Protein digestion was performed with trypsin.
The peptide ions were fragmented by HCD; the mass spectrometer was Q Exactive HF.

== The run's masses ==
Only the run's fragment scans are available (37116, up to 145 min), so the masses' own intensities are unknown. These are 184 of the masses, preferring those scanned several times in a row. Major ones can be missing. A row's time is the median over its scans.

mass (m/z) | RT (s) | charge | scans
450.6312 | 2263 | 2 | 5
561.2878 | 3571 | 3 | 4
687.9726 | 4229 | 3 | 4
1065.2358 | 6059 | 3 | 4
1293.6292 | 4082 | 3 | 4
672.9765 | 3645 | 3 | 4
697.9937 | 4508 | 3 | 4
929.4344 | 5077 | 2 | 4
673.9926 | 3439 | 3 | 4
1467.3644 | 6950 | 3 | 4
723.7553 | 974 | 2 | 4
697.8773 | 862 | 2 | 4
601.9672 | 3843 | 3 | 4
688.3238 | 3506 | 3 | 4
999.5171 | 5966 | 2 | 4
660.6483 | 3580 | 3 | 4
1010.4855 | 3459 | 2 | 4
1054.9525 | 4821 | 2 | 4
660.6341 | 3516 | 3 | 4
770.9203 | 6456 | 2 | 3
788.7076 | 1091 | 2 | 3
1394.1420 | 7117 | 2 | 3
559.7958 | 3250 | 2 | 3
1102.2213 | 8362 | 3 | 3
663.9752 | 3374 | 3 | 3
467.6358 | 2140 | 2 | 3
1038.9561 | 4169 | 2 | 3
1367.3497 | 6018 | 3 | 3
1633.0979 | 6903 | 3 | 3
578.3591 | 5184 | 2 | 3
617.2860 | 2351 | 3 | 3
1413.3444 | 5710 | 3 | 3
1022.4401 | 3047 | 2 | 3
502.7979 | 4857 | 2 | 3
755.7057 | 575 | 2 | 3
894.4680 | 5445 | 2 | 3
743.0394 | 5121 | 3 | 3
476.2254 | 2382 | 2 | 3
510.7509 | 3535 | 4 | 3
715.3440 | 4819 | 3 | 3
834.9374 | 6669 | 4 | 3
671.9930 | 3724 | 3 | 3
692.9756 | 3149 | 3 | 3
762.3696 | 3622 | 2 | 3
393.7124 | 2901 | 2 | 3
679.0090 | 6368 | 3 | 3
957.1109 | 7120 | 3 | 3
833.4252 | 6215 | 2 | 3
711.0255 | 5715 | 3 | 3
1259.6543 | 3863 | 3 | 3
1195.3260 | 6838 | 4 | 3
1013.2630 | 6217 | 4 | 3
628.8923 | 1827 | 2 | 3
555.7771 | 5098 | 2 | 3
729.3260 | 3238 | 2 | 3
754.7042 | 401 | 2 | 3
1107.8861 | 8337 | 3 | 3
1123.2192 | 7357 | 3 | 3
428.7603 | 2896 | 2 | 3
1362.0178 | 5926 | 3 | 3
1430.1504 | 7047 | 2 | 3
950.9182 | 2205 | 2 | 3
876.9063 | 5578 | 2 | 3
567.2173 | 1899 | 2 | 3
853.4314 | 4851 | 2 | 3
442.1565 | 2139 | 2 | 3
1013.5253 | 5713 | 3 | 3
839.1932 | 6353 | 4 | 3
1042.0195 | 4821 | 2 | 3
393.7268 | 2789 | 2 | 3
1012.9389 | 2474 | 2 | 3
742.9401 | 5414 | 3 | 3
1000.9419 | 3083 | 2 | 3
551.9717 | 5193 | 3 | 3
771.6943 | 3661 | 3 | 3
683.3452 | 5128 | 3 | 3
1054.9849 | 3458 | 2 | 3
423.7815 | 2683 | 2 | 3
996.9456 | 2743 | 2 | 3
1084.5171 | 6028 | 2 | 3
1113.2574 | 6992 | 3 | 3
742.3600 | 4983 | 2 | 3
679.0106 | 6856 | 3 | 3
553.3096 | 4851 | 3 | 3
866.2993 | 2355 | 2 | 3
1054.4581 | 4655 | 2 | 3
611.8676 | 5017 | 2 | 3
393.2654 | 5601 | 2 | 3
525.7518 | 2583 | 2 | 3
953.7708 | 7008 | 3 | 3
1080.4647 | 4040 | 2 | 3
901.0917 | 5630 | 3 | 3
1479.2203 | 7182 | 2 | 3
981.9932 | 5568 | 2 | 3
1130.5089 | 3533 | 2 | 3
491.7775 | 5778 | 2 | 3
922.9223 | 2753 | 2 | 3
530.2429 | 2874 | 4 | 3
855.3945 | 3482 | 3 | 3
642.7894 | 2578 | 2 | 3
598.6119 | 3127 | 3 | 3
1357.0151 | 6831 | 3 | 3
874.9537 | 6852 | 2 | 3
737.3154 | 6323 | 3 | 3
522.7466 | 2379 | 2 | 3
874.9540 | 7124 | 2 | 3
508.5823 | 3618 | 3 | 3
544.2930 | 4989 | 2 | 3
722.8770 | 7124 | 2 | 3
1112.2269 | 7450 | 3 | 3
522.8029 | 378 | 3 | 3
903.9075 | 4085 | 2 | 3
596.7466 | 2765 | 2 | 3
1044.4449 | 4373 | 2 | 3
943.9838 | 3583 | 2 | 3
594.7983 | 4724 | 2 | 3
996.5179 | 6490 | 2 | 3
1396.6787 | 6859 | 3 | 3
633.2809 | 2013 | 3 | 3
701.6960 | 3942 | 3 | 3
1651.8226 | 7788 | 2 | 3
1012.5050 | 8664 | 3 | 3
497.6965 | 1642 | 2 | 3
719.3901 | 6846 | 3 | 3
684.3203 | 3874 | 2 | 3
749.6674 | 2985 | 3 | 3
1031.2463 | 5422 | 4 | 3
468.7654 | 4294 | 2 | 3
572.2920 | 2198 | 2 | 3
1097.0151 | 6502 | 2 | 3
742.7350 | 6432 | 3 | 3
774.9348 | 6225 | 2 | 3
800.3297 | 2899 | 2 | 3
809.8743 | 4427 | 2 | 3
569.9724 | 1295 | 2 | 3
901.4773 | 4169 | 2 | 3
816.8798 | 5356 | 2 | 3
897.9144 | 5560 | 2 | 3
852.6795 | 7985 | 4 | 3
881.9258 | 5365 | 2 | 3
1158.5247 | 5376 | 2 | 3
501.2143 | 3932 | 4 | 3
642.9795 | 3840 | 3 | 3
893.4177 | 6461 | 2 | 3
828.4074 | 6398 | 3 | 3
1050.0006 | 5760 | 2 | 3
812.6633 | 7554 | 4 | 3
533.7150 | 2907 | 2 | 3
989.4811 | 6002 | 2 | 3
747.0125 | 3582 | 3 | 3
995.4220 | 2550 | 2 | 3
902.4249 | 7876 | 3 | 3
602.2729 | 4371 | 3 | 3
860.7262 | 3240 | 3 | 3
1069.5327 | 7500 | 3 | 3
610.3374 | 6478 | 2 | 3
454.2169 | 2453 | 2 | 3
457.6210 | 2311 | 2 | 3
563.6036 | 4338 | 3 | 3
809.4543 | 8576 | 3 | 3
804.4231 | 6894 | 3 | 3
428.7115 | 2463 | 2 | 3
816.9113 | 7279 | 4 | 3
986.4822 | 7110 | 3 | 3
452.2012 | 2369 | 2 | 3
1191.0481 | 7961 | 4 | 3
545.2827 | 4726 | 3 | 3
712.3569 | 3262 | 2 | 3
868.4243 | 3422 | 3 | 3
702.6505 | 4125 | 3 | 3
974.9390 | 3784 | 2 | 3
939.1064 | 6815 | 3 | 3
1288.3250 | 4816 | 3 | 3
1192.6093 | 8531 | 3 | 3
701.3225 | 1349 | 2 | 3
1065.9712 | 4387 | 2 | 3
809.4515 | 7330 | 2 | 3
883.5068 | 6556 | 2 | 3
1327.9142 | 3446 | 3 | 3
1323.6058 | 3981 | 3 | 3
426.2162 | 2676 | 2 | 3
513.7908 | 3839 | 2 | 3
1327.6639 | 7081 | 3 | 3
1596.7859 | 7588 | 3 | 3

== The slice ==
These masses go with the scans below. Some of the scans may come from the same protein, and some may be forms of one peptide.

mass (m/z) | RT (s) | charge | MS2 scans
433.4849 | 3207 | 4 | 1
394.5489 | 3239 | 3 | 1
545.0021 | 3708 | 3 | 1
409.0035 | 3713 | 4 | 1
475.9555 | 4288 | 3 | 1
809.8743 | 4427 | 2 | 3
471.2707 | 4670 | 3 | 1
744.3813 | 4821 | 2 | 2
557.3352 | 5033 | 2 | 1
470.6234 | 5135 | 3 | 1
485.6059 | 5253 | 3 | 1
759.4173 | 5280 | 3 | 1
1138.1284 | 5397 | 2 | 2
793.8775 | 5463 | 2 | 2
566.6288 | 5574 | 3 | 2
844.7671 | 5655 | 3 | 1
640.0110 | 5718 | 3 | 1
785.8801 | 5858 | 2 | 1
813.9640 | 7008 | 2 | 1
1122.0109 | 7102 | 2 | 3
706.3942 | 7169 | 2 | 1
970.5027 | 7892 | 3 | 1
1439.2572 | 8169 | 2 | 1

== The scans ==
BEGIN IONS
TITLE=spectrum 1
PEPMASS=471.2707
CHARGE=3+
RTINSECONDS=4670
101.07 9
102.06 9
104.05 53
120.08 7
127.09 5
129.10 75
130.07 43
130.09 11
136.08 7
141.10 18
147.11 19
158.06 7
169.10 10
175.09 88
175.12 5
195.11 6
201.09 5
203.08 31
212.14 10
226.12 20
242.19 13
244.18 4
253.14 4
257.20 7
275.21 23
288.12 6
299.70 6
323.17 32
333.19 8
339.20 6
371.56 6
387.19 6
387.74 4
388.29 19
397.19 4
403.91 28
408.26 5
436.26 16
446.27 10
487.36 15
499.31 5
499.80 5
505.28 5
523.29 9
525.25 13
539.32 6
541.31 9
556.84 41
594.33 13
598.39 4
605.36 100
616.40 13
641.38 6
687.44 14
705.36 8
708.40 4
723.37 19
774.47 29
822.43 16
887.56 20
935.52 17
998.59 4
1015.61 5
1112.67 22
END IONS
Best hit: MAPPQISAEVLKK (0.99)
Peak identities: 147.11 [y1] | 275.21 [y2] | 388.29 [y3] | 487.36 [y4] | 244.18 [y4 2+] | 616.40 [y5] | 687.44 [y6] | 774.47 [y7] | 387.74 [y7 2+] | 887.56 [y8] | 1015.61 [y9] | 1112.67 [y10] | 556.84 [y10 2+] | 371.56 [y10 3+] | 605.36 [y11 2+] | 403.91 [y11 3+] | 203.08 [b2] | 397.19 [b4] | 525.25 [b5] | 129.10 [y1-H2O] | 130.09 [y1-NH3] | 257.20 [y2-H2O] | 598.39 [y5-H2O] | 299.70 [y5-H2O 2+] | 998.59 [y9-NH3] | 499.31 [y9-H2O 2+] | 499.80 [y9-NH3 2+] | 175.09 [a2] | 141.10 [internal-AP-CO] | 169.10 [internal-AP] | 195.11 [internal-PP] | 201.09 [internal-AE] | 226.12 [internal-PQ] | 242.19 [internal-LK] | 288.12 [internal-SAE] | 323.17 [internal-PPQ] | 339.20 [internal-PQI] | 387.19 [internal-SAEV] | 436.26 [internal-PPQI] | 523.29 [internal-PPQIS] | 594.33 [internal-PPQISA] | 101.07 [imm(Q)] | 102.06 [imm(E)] | 104.05 [imm(M)]

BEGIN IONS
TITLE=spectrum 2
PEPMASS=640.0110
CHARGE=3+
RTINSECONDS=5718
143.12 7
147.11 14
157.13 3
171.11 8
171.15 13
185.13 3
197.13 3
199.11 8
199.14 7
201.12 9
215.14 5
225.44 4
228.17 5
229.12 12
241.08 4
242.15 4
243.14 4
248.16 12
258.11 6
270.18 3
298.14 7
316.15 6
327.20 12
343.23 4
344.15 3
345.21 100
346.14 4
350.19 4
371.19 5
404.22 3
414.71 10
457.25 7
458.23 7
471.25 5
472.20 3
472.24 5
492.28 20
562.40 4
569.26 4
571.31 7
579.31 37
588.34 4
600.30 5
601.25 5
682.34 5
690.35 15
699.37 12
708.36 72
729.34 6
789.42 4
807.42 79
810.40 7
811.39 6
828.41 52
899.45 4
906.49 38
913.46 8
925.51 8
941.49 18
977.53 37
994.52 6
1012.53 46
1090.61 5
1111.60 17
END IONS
Best hit: no reliable match

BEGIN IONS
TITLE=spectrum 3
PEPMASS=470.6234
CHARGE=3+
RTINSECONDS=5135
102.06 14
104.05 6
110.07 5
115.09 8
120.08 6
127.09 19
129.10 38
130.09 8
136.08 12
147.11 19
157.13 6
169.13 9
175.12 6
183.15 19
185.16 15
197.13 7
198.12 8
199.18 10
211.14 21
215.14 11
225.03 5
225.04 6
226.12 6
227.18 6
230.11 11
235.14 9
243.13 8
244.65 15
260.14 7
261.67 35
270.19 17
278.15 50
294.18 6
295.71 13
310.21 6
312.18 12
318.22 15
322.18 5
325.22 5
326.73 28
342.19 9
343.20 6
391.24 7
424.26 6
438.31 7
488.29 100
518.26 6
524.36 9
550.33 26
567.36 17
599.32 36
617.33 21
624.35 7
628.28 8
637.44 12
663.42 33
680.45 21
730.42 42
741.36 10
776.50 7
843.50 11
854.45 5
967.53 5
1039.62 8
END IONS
Best hit: K[Carbamyl]AKPVLLEPIMK (0.70); else KAK[Carbamyl]PVLLEPIMK (0.15); else [Carbamyl]-KAKPVLLEPIMK (0.05)
Peak identities (best match): 147.11 [y1] | 278.15 [y2] | 391.24 [y3] | 488.29 [y4] | 244.65 [y4 2+] | 617.33 [y5] | 730.42 [y6] | 843.50 [y7] | 1039.62 [y9] | 567.36 [b5] | 680.45 [b6] | 129.10 [y1-H2O] | 130.09 [y1-NH3] | 260.14 [y2-H2O] | 599.32 [y5-H2O] | 226.12 [b2-NH3] | 550.33 [b5-NH3] | 663.42 [b6-NH3] | 776.50 [b7-NH3] | 169.13 [internal-PV-CO] | 183.15 [internal-PI-CO] | 197.13 [internal-PV] | 199.18 [internal-LL-CO] | 211.14 [internal-PI] | 215.14 [internal-LE-CO] | 227.18 [internal-LL] | 243.13 [internal-LE] | 310.21 [internal-PVL] | 325.22 [internal-KPV] | 342.19 [internal-PIM] | 438.31 [internal-KPVL] | 102.06 [imm(E)] | 104.05 [imm(M)]

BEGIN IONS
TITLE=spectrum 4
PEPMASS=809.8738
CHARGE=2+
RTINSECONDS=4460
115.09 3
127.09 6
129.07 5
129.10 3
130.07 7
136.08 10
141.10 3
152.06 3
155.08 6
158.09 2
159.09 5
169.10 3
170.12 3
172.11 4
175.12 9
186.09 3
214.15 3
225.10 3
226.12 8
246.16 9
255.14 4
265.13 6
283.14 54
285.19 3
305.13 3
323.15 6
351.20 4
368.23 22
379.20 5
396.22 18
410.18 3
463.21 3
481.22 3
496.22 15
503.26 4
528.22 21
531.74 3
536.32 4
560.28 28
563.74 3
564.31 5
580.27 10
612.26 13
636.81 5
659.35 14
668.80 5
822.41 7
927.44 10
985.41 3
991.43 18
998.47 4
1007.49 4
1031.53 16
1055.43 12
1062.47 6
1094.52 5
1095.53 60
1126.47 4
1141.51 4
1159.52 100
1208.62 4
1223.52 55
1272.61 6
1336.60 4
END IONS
Best hit: GPQLPAPNM[Oxidation]LM[Dioxidation]MDR (0.20); else GPQLPAPNM[Oxidation]LMM[Dioxidation]DR (0.10); else GPQLPAPNMLM[Dioxidation]M[Oxidation]DR (0.10)
Peak identities (best match): 175.12 [y1] | 1055.43 [y8] | 528.22 [y8 2+] | 1126.47 [y9] | 563.74 [y9 2+] | 1223.52 [y10] | 612.26 [y10 2+] | 1336.60 [y11] | 668.80 [y11 2+] | 155.08 [b2] | 283.14 [b3] | 396.22 [b4] | 564.31 [b6] | 158.09 [y1-NH3] | 991.43 [y8-CH4SO] | 496.22 [y8-CH4SO 2+] | 1062.47 [y9-CH4SO] | 531.74 [y9-CH4SO 2+] | 1159.52 [y10-CH4SO] | 580.27 [y10-CH4SO 2+] | 1272.61 [y11-CH4SO] | 636.81 [y11-CH4SO 2+] | 265.13 [b3-H2O] | 379.20 [b4-NH3] | 127.09 [a2] | 255.14 [a3] | 368.23 [a4] | 536.32 [a6]

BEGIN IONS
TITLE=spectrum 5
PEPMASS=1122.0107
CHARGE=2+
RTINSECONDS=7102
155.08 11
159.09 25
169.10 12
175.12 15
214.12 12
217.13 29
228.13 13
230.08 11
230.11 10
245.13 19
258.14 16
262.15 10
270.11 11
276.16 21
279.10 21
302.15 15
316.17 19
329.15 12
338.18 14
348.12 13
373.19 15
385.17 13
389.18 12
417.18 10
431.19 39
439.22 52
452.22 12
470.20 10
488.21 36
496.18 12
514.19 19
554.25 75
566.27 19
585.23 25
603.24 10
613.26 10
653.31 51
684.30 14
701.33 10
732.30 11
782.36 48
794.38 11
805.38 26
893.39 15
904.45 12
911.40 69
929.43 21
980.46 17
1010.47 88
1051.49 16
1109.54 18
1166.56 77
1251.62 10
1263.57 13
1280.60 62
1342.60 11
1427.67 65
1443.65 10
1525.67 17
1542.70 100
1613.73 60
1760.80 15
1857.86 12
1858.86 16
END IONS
Best hit: VNDGPFADFNGVVEEVDYEK (0.99)
Peak identities: 276.16 [y2] | 439.22 [y3] | 554.25 [y4] | 653.31 [y5] | 782.36 [y6] | 911.40 [y7] | 1010.47 [y8] | 1109.54 [y9] | 1166.56 [y10] | 1280.60 [y11] | 1427.67 [y12] | 1542.70 [y13] | 1613.73 [y14] | 1760.80 [y15] | 1857.86 [y16] | 929.43 [y16 2+] | 214.12 [b2] | 329.15 [b3] | 701.33 [b7] | 258.14 [y2-H2O] | 893.39 [y7-H2O] | 1263.57 [y11-NH3] | 1525.67 [y13-NH3] | 613.26 [b6-NH3] | 684.30 [b7-NH3] | 1443.65 [b14-H2O] | 155.08 [internal-GP] | 217.13 [internal-PF-CO] | 230.08 [internal-ND] | 245.13 [internal-PF] | 270.11 [internal-DGP] | 279.10 [internal-DY] | 302.15 [internal-GPF] | 316.17 [internal-PFA] | 373.19 [internal-GPFA] | 417.18 [internal-DGPF] | 431.19 [internal-PFAD] | 1858.86 [y16 isotope]

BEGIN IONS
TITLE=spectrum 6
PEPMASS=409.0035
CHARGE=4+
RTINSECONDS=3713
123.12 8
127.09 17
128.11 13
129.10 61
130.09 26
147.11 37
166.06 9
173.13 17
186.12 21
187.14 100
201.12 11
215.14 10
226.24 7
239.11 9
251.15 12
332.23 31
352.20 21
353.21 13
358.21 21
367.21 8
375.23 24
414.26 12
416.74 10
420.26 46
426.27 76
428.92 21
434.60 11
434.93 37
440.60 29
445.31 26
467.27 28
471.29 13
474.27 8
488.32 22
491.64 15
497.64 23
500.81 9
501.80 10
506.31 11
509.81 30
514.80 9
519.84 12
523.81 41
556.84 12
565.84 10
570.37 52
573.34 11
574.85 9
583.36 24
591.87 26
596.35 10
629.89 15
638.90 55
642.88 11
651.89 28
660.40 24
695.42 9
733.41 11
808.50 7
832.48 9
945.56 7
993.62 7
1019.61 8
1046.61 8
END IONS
Best hit: VTIHTARPGIVIGK[Carbamyl]K (0.90)
Peak identities: 147.11 [y1] | 375.23 [y3] | 488.32 [y4] | 591.87 [y11 2+] | 660.40 [y12 2+] | 440.60 [y12 3+] | 201.12 [b2] | 467.27 [b9 2+] | 1046.61 [b10] | 523.81 [b10 2+] | 573.34 [b11 2+] | 629.89 [b12 2+] | 420.26 [b12 3+] | 129.10 [y1-H2O] | 130.09 [y1-NH3] | 358.21 [y3-NH3] | 471.29 [y4-NH3] | 570.37 [y5-NH3] | 993.62 [y9-NH3] | 583.36 [y11-NH3 2+] | 651.89 [y12-NH3 2+] | 514.80 [b10-H2O 2+] | 173.13 [a2] | 352.20 [internal-TIH]

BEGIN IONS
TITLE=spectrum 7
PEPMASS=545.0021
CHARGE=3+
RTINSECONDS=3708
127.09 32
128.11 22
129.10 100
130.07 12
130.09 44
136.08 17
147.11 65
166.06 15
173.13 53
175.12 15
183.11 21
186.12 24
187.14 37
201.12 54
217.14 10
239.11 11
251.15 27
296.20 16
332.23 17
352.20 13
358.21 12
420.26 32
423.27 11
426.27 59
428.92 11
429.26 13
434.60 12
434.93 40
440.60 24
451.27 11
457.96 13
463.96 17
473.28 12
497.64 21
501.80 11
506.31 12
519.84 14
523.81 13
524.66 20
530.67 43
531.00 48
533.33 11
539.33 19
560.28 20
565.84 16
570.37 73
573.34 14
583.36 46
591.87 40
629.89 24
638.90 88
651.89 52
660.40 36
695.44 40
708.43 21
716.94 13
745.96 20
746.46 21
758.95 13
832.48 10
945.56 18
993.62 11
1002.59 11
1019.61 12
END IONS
The same neutral mass as scan 6, in a different charge state and at about the same time. The peaks in common include scan 6's b2, b10 2+, b11 2+, b12 2+, y1, y11 2+, y12 2+ and y12 3+.
Best hit: VTIHTARPGIVIGK[Carbamyl]K (0.70)
Peak identities: 147.11 [y1] | 591.87 [y11 2+] | 660.40 [y12 2+] | 440.60 [y12 3+] | 716.94 [y13 2+] | 201.12 [b2] | 451.27 [b4] | 523.81 [b10 2+] | 573.34 [b11 2+] | 629.89 [b12 2+] | 129.10 [y1-H2O] | 130.09 [y1-NH3] | 358.21 [y3-NH3] | 570.37 [y5-NH3] | 993.62 [y9-NH3] | 583.36 [y11-NH3 2+] | 651.89 [y12-NH3 2+] | 708.43 [y13-NH3 2+] | 758.95 [y14-NH3 2+] | 183.11 [b2-H2O] | 296.20 [b3-H2O] | 173.13 [a2] | 423.27 [a4] | 539.33 [precursor-NH3 3+] | 352.20 [internal-TIH]

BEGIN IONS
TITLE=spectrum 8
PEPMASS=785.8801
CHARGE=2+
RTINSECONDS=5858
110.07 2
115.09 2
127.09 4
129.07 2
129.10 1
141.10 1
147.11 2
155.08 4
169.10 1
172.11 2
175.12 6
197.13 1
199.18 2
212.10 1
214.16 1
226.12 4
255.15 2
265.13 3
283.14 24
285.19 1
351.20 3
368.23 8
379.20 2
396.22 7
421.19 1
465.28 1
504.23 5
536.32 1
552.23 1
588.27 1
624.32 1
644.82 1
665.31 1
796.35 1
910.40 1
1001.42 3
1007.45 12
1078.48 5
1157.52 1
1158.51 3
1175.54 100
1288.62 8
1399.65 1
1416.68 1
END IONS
Best hit: GPQLPAPNMLMMDR (0.99)
Peak identities: 175.12 [y1] | 421.19 [y3] | 552.23 [y4] | 665.31 [y5] | 796.35 [y6] | 910.40 [y7] | 1007.45 [y8] | 504.23 [y8 2+] | 1078.48 [y9] | 1175.54 [y10] | 588.27 [y10 2+] | 1288.62 [y11] | 644.82 [y11 2+] | 1416.68 [y12] | 155.08 [b2] | 283.14 [b3] | 396.22 [b4] | 1157.52 [y10-H2O] | 1158.51 [y10-NH3] | 1399.65 [y12-NH3] | 265.13 [b3-H2O] | 379.20 [b4-NH3] | 127.09 [a2] | 255.15 [a3] | 368.23 [a4] | 141.10 [internal-PA-CO] | 169.10 [internal-PA] | 212.10 [internal-PN] | 226.12 [internal-PQ] | 624.32 [internal-PAPNML]

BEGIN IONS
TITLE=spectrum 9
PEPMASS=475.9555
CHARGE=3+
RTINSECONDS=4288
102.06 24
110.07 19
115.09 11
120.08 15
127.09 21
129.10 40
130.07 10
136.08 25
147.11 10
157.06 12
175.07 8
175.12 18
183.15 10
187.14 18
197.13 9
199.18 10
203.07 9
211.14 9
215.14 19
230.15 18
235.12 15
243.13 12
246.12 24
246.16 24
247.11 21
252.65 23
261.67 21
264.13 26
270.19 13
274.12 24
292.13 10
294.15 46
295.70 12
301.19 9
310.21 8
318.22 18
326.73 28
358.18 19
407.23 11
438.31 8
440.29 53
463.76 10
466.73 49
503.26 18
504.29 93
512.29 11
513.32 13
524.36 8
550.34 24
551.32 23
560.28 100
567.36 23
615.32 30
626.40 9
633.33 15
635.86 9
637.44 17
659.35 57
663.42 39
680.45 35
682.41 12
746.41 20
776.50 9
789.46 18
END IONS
Best hit: K[Carbamyl]AKPVLLEPIM[Oxidation]K (0.55); else KAK[Carbamyl]PVLLEPIM[Oxidation]K (0.35)
Peak identities (best match): 147.11 [y1] | 294.15 [y2] | 407.23 [y3] | 504.29 [y4] | 252.65 [y4 2+] | 633.33 [y5] | 746.41 [y6] | 567.36 [b5] | 680.45 [b6] | 129.10 [y1-H2O] | 230.15 [y2-CH4SO] | 440.29 [y4-CH4SO] | 615.32 [y5-H2O] | 682.41 [y6-CH4SO] | 550.34 [b5-NH3] | 663.42 [b6-NH3] | 776.50 [b7-NH3] | 310.21 [internal-PVL] | 358.18 [internal-PIM[Oxidation]] | 438.31 [internal-KPVL] | 102.06 [imm(E)]

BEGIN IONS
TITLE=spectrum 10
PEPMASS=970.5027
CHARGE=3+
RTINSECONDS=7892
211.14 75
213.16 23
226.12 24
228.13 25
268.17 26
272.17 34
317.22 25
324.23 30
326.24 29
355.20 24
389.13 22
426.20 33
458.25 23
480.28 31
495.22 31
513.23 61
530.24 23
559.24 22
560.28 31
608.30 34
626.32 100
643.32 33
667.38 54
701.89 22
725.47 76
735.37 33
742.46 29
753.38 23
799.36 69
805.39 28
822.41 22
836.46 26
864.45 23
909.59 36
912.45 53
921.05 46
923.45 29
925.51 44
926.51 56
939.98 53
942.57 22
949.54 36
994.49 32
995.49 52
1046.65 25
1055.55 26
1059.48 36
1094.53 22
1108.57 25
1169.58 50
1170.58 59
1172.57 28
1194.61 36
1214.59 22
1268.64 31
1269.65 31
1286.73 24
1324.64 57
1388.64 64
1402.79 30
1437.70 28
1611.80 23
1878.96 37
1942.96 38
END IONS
Best hit: AATEGTIPLIPGISTVSELM[Oxidation]LGM[Oxidation]DYGLK (0.90)
Peak identities: 317.22 [y3] | 480.28 [y4] | 799.36 [y7] | 912.45 [y8] | 1059.48 [y9] | 1172.57 [y10] | 1388.64 [y12] | 923.45 [y17 2+] | 1942.96 [y18] | 735.37 [y7-CH4SO] | 995.49 [y9-CH4SO] | 1108.57 [y10-CH4SO] | 1324.64 [y12-CH4SO] | 1611.80 [y15-CH4SO] | 1878.96 [y18-CH4SO] | 226.12 [b3-H2O] | 513.23 [b6-H2O] | 626.32 [b7-H2O] | 836.46 [b9-H2O] | 949.54 [b10-H2O] | 268.17 [internal-IPG] | 324.23 [internal-IPL] | 355.20 [internal-PGIS]

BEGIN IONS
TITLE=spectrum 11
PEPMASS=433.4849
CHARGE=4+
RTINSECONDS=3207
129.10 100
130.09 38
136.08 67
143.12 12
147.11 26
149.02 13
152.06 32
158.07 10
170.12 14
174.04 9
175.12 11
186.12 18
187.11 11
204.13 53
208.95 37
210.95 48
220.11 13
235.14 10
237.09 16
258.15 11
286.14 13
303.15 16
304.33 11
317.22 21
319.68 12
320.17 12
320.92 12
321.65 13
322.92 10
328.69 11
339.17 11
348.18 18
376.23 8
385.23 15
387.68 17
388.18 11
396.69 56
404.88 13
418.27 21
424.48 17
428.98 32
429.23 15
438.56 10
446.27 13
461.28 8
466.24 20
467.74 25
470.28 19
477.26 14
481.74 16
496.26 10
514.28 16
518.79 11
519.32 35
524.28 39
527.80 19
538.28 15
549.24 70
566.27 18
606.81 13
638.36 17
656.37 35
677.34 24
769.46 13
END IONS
Best hit: YRNDKN[Deamidated]GIIHTTIGK (0.99)
Peak identities: 147.11 [y1] | 204.13 [y2] | 317.22 [y3] | 418.27 [y4] | 519.32 [y5] | 656.37 [y6] | 328.69 [y6 2+] | 769.46 [y7] | 385.23 [y7 2+] | 470.28 [y9 2+] | 527.80 [y10 2+] | 320.17 [b2] | 549.24 [b4] | 677.34 [b5] | 339.17 [b5 2+] | 396.69 [b6 2+] | 481.74 [b8 2+] | 538.28 [b9 2+] | 606.81 [b10 2+] | 404.88 [b10 3+] | 438.56 [b11 3+] | 129.10 [y1-H2O] | 130.09 [y1-NH3] | 186.12 [y2-H2O] | 187.11 [y2-NH3] | 638.36 [y6-H2O] | 319.68 [y6-H2O 2+] | 376.23 [y7-H2O 2+] | 461.28 [y9-H2O 2+] | 518.79 [y10-H2O 2+] | 303.15 [b2-NH3] | 387.68 [b6-H2O 2+] | 388.18 [b6-NH3 2+] | 428.98 [precursor-H2O 4+] | 286.14 [internal-N[Deamidated]GI] | 514.28 [internal-RNDK] | 136.08 [imm(Y)] | 429.23 [precursor-H2O 4+ isotope]

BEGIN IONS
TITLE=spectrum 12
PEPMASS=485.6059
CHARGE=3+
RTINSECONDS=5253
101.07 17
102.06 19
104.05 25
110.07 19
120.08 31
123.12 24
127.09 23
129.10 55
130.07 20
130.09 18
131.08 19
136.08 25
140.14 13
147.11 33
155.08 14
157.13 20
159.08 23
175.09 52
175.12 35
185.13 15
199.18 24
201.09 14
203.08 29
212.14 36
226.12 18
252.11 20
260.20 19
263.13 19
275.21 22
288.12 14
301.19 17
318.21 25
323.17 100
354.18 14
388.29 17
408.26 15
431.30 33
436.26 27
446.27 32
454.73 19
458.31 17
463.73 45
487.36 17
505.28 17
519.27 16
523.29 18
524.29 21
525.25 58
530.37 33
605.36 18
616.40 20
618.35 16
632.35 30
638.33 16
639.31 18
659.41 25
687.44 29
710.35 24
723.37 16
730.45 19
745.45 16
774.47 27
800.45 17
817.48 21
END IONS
Relative to scan 1, this peptide measures about 43.01 Da heavier. Shared peaks include that scan's b2, b5 and y1. Shifted by that mass: scan 1's y2 to 318.21, y3 to 431.30, y4 to 530.37, y5 to 659.41, y6 to 730.45.
Best hit: MAPPQISAEVLK[Carbamyl]K (0.90)
Peak identities: 147.11 [y1] | 318.21 [y2] | 431.30 [y3] | 530.37 [y4] | 659.41 [y5] | 730.45 [y6] | 817.48 [y7] | 203.08 [b2] | 525.25 [b5] | 638.33 [b6] | 129.10 [y1-H2O] | 130.09 [y1-NH3] | 301.19 [y2-NH3] | 800.45 [y7-NH3] | 618.35 [y11-NH3 2+] | 175.09 [a2] | 288.12 [internal-SAE] | 323.17 [internal-PPQ] | 436.26 [internal-PPQI] | 523.29 [internal-PPQIS] | 101.07 [imm(Q)] | 102.06 [imm(E)] | 104.05 [imm(M)]

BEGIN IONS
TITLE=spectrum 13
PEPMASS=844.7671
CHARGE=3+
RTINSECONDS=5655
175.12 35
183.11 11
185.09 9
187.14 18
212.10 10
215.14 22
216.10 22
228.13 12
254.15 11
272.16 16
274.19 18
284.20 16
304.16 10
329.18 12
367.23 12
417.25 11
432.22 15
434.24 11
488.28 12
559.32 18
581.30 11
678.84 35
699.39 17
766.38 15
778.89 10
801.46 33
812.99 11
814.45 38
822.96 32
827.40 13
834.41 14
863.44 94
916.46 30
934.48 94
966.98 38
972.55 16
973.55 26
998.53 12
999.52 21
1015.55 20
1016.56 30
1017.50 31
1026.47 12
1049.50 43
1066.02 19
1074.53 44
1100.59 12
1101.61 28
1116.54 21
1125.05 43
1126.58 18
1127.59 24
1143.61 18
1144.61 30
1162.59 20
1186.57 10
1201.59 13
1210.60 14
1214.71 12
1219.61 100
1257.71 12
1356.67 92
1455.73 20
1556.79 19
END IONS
Best hit: LGLTNTTFQTVHGLDAPGQFSTAR (0.99)
Peak identities: 175.12 [y1] | 434.24 [y4] | 581.30 [y5] | 766.38 [y7] | 863.44 [y8] | 432.22 [y8 2+] | 934.48 [y9] | 1049.50 [y10] | 1162.59 [y11] | 1219.61 [y12] | 1356.67 [y13] | 678.84 [y13 2+] | 1455.73 [y14] | 1556.79 [y15] | 778.89 [y15 2+] | 916.46 [y17 2+] | 966.98 [y18 2+] | 1074.53 [y20 2+] | 1125.05 [y21 2+] | 284.20 [b3] | 1201.59 [y12-H2O] | 834.41 [y16-NH3 2+] | 1066.02 [y20-NH3 2+] | 1116.54 [y21-NH3 2+] | 367.23 [b4-H2O] | 187.14 [internal-LT-CO] | 215.14 [internal-LT] | 216.10 [internal-TN] | 254.15 [internal-GLT-H2O] | 272.16 [internal-GLT] | 329.18 [internal-LTN]

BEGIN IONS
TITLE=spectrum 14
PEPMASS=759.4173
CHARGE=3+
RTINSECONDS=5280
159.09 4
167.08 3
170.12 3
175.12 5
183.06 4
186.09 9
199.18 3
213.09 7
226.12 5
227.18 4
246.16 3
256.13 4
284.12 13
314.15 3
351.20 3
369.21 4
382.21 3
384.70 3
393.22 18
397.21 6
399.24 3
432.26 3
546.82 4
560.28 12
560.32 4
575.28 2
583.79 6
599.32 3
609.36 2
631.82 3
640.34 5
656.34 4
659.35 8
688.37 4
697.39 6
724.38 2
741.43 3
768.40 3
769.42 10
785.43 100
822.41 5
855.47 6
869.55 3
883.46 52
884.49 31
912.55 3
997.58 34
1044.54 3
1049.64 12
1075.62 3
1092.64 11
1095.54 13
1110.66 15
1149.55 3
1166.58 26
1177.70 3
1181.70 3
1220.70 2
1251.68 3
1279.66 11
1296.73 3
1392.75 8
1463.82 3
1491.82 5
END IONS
Best hit: ARIDEGIQPN[Deamidated]AILVPQQGVTR (0.98)
Peak identities: 175.12 [y1] | 432.26 [y4] | 688.37 [y6] | 785.43 [y7] | 393.22 [y7 2+] | 884.49 [y8] | 997.58 [y9] | 1110.66 [y10] | 1181.70 [y11] | 1296.73 [y12] | 697.39 [y13 2+] | 883.46 [b8] | 1095.54 [b10] | 1166.58 [b11] | 583.79 [b11 2+] | 1279.66 [b12] | 640.34 [b12 2+] | 1392.75 [b13] | 1491.82 [b14] | 768.40 [y7-NH3] | 384.70 [y7-NH3 2+] | 546.82 [y10-H2O 2+] | 1149.55 [b11-NH3] | 575.28 [b11-NH3 2+] | 631.82 [b12-NH3 2+] | 855.47 [a8] | 1251.68 [a12] | 1463.82 [a14] | 186.09 [internal-QG] | 199.18 [internal-IL-CO] | 213.09 [internal-PN[Deamidated]] | 226.12 [internal-QP] | 227.18 [internal-IL] | 284.12 [internal-PN[Deamidated]A] | 314.15 [internal-QQG] | 397.21 [internal-PN[Deamidated]AI] | 609.36 [internal-PN[Deamidated]AILV]

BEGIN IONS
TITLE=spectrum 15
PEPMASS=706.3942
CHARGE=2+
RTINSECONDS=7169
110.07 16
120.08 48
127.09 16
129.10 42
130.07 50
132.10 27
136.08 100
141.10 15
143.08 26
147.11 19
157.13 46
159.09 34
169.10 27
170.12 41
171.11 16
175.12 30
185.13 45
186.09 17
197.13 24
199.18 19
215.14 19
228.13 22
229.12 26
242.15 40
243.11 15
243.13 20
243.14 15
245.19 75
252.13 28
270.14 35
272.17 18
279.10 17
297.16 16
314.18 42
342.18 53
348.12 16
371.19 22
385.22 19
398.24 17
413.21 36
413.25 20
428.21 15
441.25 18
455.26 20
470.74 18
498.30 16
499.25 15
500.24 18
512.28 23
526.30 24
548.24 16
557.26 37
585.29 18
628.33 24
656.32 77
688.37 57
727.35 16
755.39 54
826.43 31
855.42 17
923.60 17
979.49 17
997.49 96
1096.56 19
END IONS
Best hit: AAVEEGVVAGGGVALI (0.99)
Peak identities: 132.10 [y1] | 245.19 [y2] | 143.08 [b2] | 242.15 [b3] | 371.19 [b4] | 500.24 [b5] | 557.26 [b6] | 656.32 [b7] | 755.39 [b8] | 826.43 [b9] | 997.49 [b12] | 1096.56 [b13] | 979.49 [b12-H2O] | 186.09 [internal-AGG] | 228.13 [internal-VAG] | 243.11 [internal-AGGG]

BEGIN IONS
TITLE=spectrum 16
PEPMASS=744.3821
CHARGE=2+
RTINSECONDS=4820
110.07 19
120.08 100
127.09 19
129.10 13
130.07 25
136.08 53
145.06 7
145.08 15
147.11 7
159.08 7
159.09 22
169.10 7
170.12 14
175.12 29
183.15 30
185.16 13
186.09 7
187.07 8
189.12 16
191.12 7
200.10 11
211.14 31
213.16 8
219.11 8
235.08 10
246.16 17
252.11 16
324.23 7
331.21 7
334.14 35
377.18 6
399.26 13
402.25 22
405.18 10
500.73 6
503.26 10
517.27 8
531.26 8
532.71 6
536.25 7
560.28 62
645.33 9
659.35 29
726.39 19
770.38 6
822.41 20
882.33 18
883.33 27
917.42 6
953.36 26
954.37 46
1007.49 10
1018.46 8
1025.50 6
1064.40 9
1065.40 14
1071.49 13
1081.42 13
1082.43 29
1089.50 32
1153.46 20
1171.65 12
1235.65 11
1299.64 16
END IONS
Best hit: LVEYHQM[Oxidation]TAPLIG (0.99)
Peak identities: 189.12 [y2] | 399.26 [y4] | 213.16 [b2] | 770.38 [b6] | 917.42 [b7] | 1018.46 [b8] | 1089.50 [b9] | 1299.64 [b11] | 377.18 [b6-NH3 2+] | 500.73 [b8-H2O 2+] | 1025.50 [b9-CH4SO] | 1071.49 [b9-H2O] | 536.25 [b9-H2O 2+] | 1235.65 [b11-CH4SO] | 185.16 [a2] | 110.07 [imm(H)] | 136.08 [imm(Y)]

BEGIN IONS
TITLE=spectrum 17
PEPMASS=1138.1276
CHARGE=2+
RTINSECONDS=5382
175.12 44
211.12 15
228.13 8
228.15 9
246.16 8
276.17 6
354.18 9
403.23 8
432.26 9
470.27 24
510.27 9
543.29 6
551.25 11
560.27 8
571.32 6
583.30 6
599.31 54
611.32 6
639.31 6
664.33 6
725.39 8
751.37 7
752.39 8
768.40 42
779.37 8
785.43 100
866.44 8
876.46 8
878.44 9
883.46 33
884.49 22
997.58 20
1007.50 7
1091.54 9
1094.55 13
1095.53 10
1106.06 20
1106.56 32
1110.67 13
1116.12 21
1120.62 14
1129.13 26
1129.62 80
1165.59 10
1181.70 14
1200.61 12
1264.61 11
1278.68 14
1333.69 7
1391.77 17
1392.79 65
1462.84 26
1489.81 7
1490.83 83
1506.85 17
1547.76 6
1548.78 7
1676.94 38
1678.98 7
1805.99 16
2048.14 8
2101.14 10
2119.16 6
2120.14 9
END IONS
Relative to scan 14, this peptide measures about 0.99 Da lighter. The peaks in common include that scan's b8, y1, y4, y7, y8, y9, y10 and y11. Moved by the same mass, divided by the ion's charge: scan 14's b10 to 1094.55, b11 to 1165.59, b11 2+ to 583.30, b12 to 1278.68, b13 to 1391.77.
Best hit: ARIDEGIQPNAILVPQQGVTR (0.95)
Peak identities: 175.12 [y1] | 276.17 [y2] | 432.26 [y4] | 785.43 [y7] | 884.49 [y8] | 997.58 [y9] | 1110.67 [y10] | 1181.70 [y11] | 1392.79 [y13] | 2048.14 [y19] | 228.15 [b2] | 883.46 [b8] | 1094.55 [b10] | 1165.59 [b11] | 583.30 [b11 2+] | 1278.68 [b12] | 1391.77 [b13] | 1490.83 [b14] | 2101.14 [b20] | 543.29 [y5-NH3] | 768.40 [y7-NH3] | 211.12 [b2-NH3] | 866.44 [b8-NH3] | 1462.84 [a14] | 1129.13 [precursor-H2O 2+] | 1129.62 [precursor-NH3 2+] | 354.18 [internal-PQQ] | 510.27 [internal-PQQGV] | 611.32 [internal-PQQGVT]

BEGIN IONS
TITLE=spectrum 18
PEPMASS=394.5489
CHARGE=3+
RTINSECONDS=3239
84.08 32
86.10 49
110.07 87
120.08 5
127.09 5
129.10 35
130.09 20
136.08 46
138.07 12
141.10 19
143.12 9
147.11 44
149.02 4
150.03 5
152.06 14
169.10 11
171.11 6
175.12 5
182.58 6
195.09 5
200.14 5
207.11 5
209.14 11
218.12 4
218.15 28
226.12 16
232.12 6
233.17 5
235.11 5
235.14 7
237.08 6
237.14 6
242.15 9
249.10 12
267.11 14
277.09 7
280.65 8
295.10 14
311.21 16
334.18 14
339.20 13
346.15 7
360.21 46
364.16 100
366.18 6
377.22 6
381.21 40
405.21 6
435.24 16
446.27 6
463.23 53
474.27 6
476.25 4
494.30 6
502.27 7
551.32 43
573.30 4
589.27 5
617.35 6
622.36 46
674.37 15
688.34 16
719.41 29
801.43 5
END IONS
Best hit: PEHVPAGIYAK (0.99)
Peak identities: 147.11 [y1] | 218.15 [y2] | 381.21 [y3] | 494.30 [y4] | 551.32 [y5] | 622.36 [y6] | 719.41 [y7] | 360.21 [y7 2+] | 364.16 [b3] | 182.58 [b3 2+] | 463.23 [b4] | 232.12 [b4 2+] | 280.65 [b5 2+] | 688.34 [b7] | 801.43 [b8] | 129.10 [y1-H2O] | 130.09 [y1-NH3] | 200.14 [y2-H2O] | 346.15 [b3-H2O] | 435.24 [a4] | 141.10 [internal-PA-CO] | 143.12 [internal-GI-CO] | 169.10 [internal-PA] | 171.11 [internal-GI] | 207.11 [internal-YA-CO] | 209.14 [internal-HV-CO] | 226.12 [internal-PAG] | 235.11 [internal-YA] | 237.14 [internal-HV] | 242.15 [internal-AGI] | 249.10 [internal-EH-H2O] | 267.11 [internal-EH] | 334.18 [internal-GIY] | 339.20 [internal-PAGI] | 366.18 [internal-EHV] | 405.21 [internal-AGIY] | 502.27 [internal-PAGIY] | 573.30 [internal-PAGIYA] | 84.08 [imm(K-NH3)] | 86.10 [imm(L/I)] | 110.07 [imm(H)] | 136.08 [imm(Y)]

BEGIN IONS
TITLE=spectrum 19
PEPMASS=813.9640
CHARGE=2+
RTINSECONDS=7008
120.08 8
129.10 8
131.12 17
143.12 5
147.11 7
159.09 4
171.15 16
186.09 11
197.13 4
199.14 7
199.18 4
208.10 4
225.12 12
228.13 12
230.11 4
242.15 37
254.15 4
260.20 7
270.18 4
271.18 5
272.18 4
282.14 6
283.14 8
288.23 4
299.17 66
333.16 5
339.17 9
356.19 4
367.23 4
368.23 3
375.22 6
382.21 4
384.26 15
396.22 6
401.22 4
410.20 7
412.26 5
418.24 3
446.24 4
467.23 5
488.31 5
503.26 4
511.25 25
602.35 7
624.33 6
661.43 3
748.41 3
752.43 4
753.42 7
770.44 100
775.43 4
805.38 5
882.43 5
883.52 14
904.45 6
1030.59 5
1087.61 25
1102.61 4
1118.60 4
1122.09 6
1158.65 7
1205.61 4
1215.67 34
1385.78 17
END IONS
Best hit: no confident match

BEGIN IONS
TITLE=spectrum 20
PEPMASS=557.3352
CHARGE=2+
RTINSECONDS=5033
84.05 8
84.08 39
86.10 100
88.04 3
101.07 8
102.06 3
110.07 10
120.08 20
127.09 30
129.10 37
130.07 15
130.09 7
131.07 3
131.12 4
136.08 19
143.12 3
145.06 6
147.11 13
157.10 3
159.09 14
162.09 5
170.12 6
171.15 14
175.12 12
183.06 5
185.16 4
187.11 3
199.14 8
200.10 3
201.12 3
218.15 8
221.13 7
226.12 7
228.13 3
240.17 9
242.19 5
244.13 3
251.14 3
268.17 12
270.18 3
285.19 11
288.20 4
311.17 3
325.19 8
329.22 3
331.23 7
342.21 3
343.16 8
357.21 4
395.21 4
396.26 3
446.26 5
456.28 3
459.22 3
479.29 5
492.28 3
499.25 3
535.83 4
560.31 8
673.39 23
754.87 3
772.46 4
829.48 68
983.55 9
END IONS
Best hit: LK[Carbamyl]GVLNDLAK (0.55); else [Carbamyl]-LKGVLNDLAK (0.35)
Peak identities (best match): 147.11 [y1] | 218.15 [y2] | 331.23 [y3] | 446.26 [y4] | 560.31 [y5] | 673.39 [y6] | 772.46 [y7] | 829.48 [y8] | 285.19 [b2] | 342.21 [b3] | 129.10 [y1-H2O] | 130.09 [y1-NH3] | 201.12 [y2-NH3] | 983.55 [y9-NH3] | 492.28 [y9-NH3 2+] | 268.17 [b2-NH3] | 325.19 [b3-NH3] | 157.10 [internal-GV] | 228.13 [internal-LN] | 270.18 [internal-GVL] | 343.16 [internal-LND] | 84.08 [imm(K-NH3)] | 86.10 [imm(L/I)] | 88.04 [imm(D)]

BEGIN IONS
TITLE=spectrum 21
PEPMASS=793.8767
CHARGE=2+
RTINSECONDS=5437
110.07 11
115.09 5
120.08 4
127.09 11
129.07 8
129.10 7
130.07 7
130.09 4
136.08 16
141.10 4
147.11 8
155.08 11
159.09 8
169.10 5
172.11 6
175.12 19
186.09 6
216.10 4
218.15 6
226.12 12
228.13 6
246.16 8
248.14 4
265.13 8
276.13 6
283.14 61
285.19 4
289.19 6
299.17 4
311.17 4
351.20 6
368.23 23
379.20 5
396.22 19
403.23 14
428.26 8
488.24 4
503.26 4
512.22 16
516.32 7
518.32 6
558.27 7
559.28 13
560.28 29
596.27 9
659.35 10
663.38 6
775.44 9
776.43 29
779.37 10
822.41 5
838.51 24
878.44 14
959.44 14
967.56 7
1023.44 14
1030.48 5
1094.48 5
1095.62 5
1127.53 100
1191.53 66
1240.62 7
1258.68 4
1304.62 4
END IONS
Best hit: GPQLPAPNM[Oxidation]LMMDR (0.35); else GPQLPAPNMLM[Oxidation]MDR (0.30); else GPQLPAPNMLMM[Oxidation]DR (0.25)
Peak identities (best match): 175.12 [y1] | 1023.44 [y8] | 512.22 [y8 2+] | 1094.48 [y9] | 1191.53 [y10] | 596.27 [y10 2+] | 1304.62 [y11] | 155.08 [b2] | 283.14 [b3] | 396.22 [b4] | 959.44 [y8-CH4SO] | 1030.48 [y9-CH4SO] | 1127.53 [y10-CH4SO] | 1240.62 [y11-CH4SO] | 265.13 [b3-H2O] | 379.20 [b4-NH3] | 127.09 [a2] | 368.23 [a4]

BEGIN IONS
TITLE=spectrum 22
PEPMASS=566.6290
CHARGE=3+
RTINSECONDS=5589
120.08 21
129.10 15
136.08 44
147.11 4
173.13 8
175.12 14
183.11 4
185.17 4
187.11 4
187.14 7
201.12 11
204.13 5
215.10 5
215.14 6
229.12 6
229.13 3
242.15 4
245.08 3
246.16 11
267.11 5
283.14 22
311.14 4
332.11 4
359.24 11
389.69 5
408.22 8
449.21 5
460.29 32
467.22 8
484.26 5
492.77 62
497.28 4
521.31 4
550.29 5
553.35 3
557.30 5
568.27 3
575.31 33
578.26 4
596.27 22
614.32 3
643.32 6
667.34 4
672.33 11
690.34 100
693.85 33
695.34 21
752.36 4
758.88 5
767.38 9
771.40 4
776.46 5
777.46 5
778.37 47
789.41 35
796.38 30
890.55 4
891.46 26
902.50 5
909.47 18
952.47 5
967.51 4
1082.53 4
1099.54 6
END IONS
Best hit: LDEIKFTDNTLGFGK (0.90)
Peak identities: 147.11 [y1] | 204.13 [y2] | 408.22 [y4] | 521.31 [y5] | 952.47 [y9] | 1099.54 [y10] | 614.32 [y11 2+] | 229.12 [b2] | 129.10 [y1-H2O] | 187.11 [y2-NH3] | 767.38 [b14-H2O 2+] | 201.12 [a2] | 120.08 [imm(F)]

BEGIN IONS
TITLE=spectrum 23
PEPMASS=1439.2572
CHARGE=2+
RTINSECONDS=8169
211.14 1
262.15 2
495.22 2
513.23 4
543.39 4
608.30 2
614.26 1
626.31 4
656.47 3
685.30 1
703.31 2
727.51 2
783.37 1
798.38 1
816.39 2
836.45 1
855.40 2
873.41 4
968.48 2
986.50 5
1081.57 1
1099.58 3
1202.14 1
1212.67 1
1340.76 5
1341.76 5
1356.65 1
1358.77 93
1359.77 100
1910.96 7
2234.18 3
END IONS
Best hit: AATEGTIPLIPGISTVSELMLGMDYGLK (0.60)
Peak identities: 783.37 [y7] | 1356.65 [y12] | 1910.96 [y18] | 2234.18 [y21] | 513.23 [b6-H2O] | 626.31 [b7-H2O] | 836.45 [b9-H2O]

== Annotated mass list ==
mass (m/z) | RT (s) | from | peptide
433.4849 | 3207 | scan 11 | YRNDKN[Deamidated]GIIHTTIGK
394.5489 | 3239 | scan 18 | PEHVPAGIYAK
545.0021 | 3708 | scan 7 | VTIHTARPGIVIGK[Carbamyl]K (uncertain)
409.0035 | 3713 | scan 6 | VTIHTARPGIVIGK[Carbamyl]K
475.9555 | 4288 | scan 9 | K[Carbamyl]AKPVLLEPIM[Oxidation]K (site uncertain)
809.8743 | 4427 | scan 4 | GPQLPAPNM[Oxidation]LM[Dioxidation]MDR (only a guess)
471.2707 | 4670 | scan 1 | MAPPQISAEVLKK
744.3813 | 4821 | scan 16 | LVEYHQM[Oxidation]TAPLIG
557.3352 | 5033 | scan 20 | LK[Carbamyl]GVLNDLAK (site uncertain)
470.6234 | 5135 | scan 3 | K[Carbamyl]AKPVLLEPIMK (site uncertain)
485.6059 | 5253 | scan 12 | MAPPQISAEVLK[Carbamyl]K
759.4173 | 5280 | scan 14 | ARIDEGIQPN[Deamidated]AILVPQQGVTR
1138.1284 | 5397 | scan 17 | ARIDEGIQPNAILVPQQGVTR
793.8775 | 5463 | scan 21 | GPQLPAPNM[Oxidation]LMMDR (site uncertain)
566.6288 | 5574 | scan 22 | LDEIKFTDNTLGFGK
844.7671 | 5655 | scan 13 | LGLTNTTFQTVHGLDAPGQFSTAR
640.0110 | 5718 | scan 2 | unknown
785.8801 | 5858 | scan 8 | GPQLPAPNMLMMDR
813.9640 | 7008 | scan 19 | unknown
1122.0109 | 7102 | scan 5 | VNDGPFADFNGVVEEVDYEK
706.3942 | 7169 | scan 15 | AAVEEGVVAGGGVALI
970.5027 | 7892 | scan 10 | AATEGTIPLIPGISTVSELM[Oxidation]LGM[Oxidation]DYGLK
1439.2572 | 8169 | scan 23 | AATEGTIPLIPGISTVSELMLGMDYGLK (uncertain)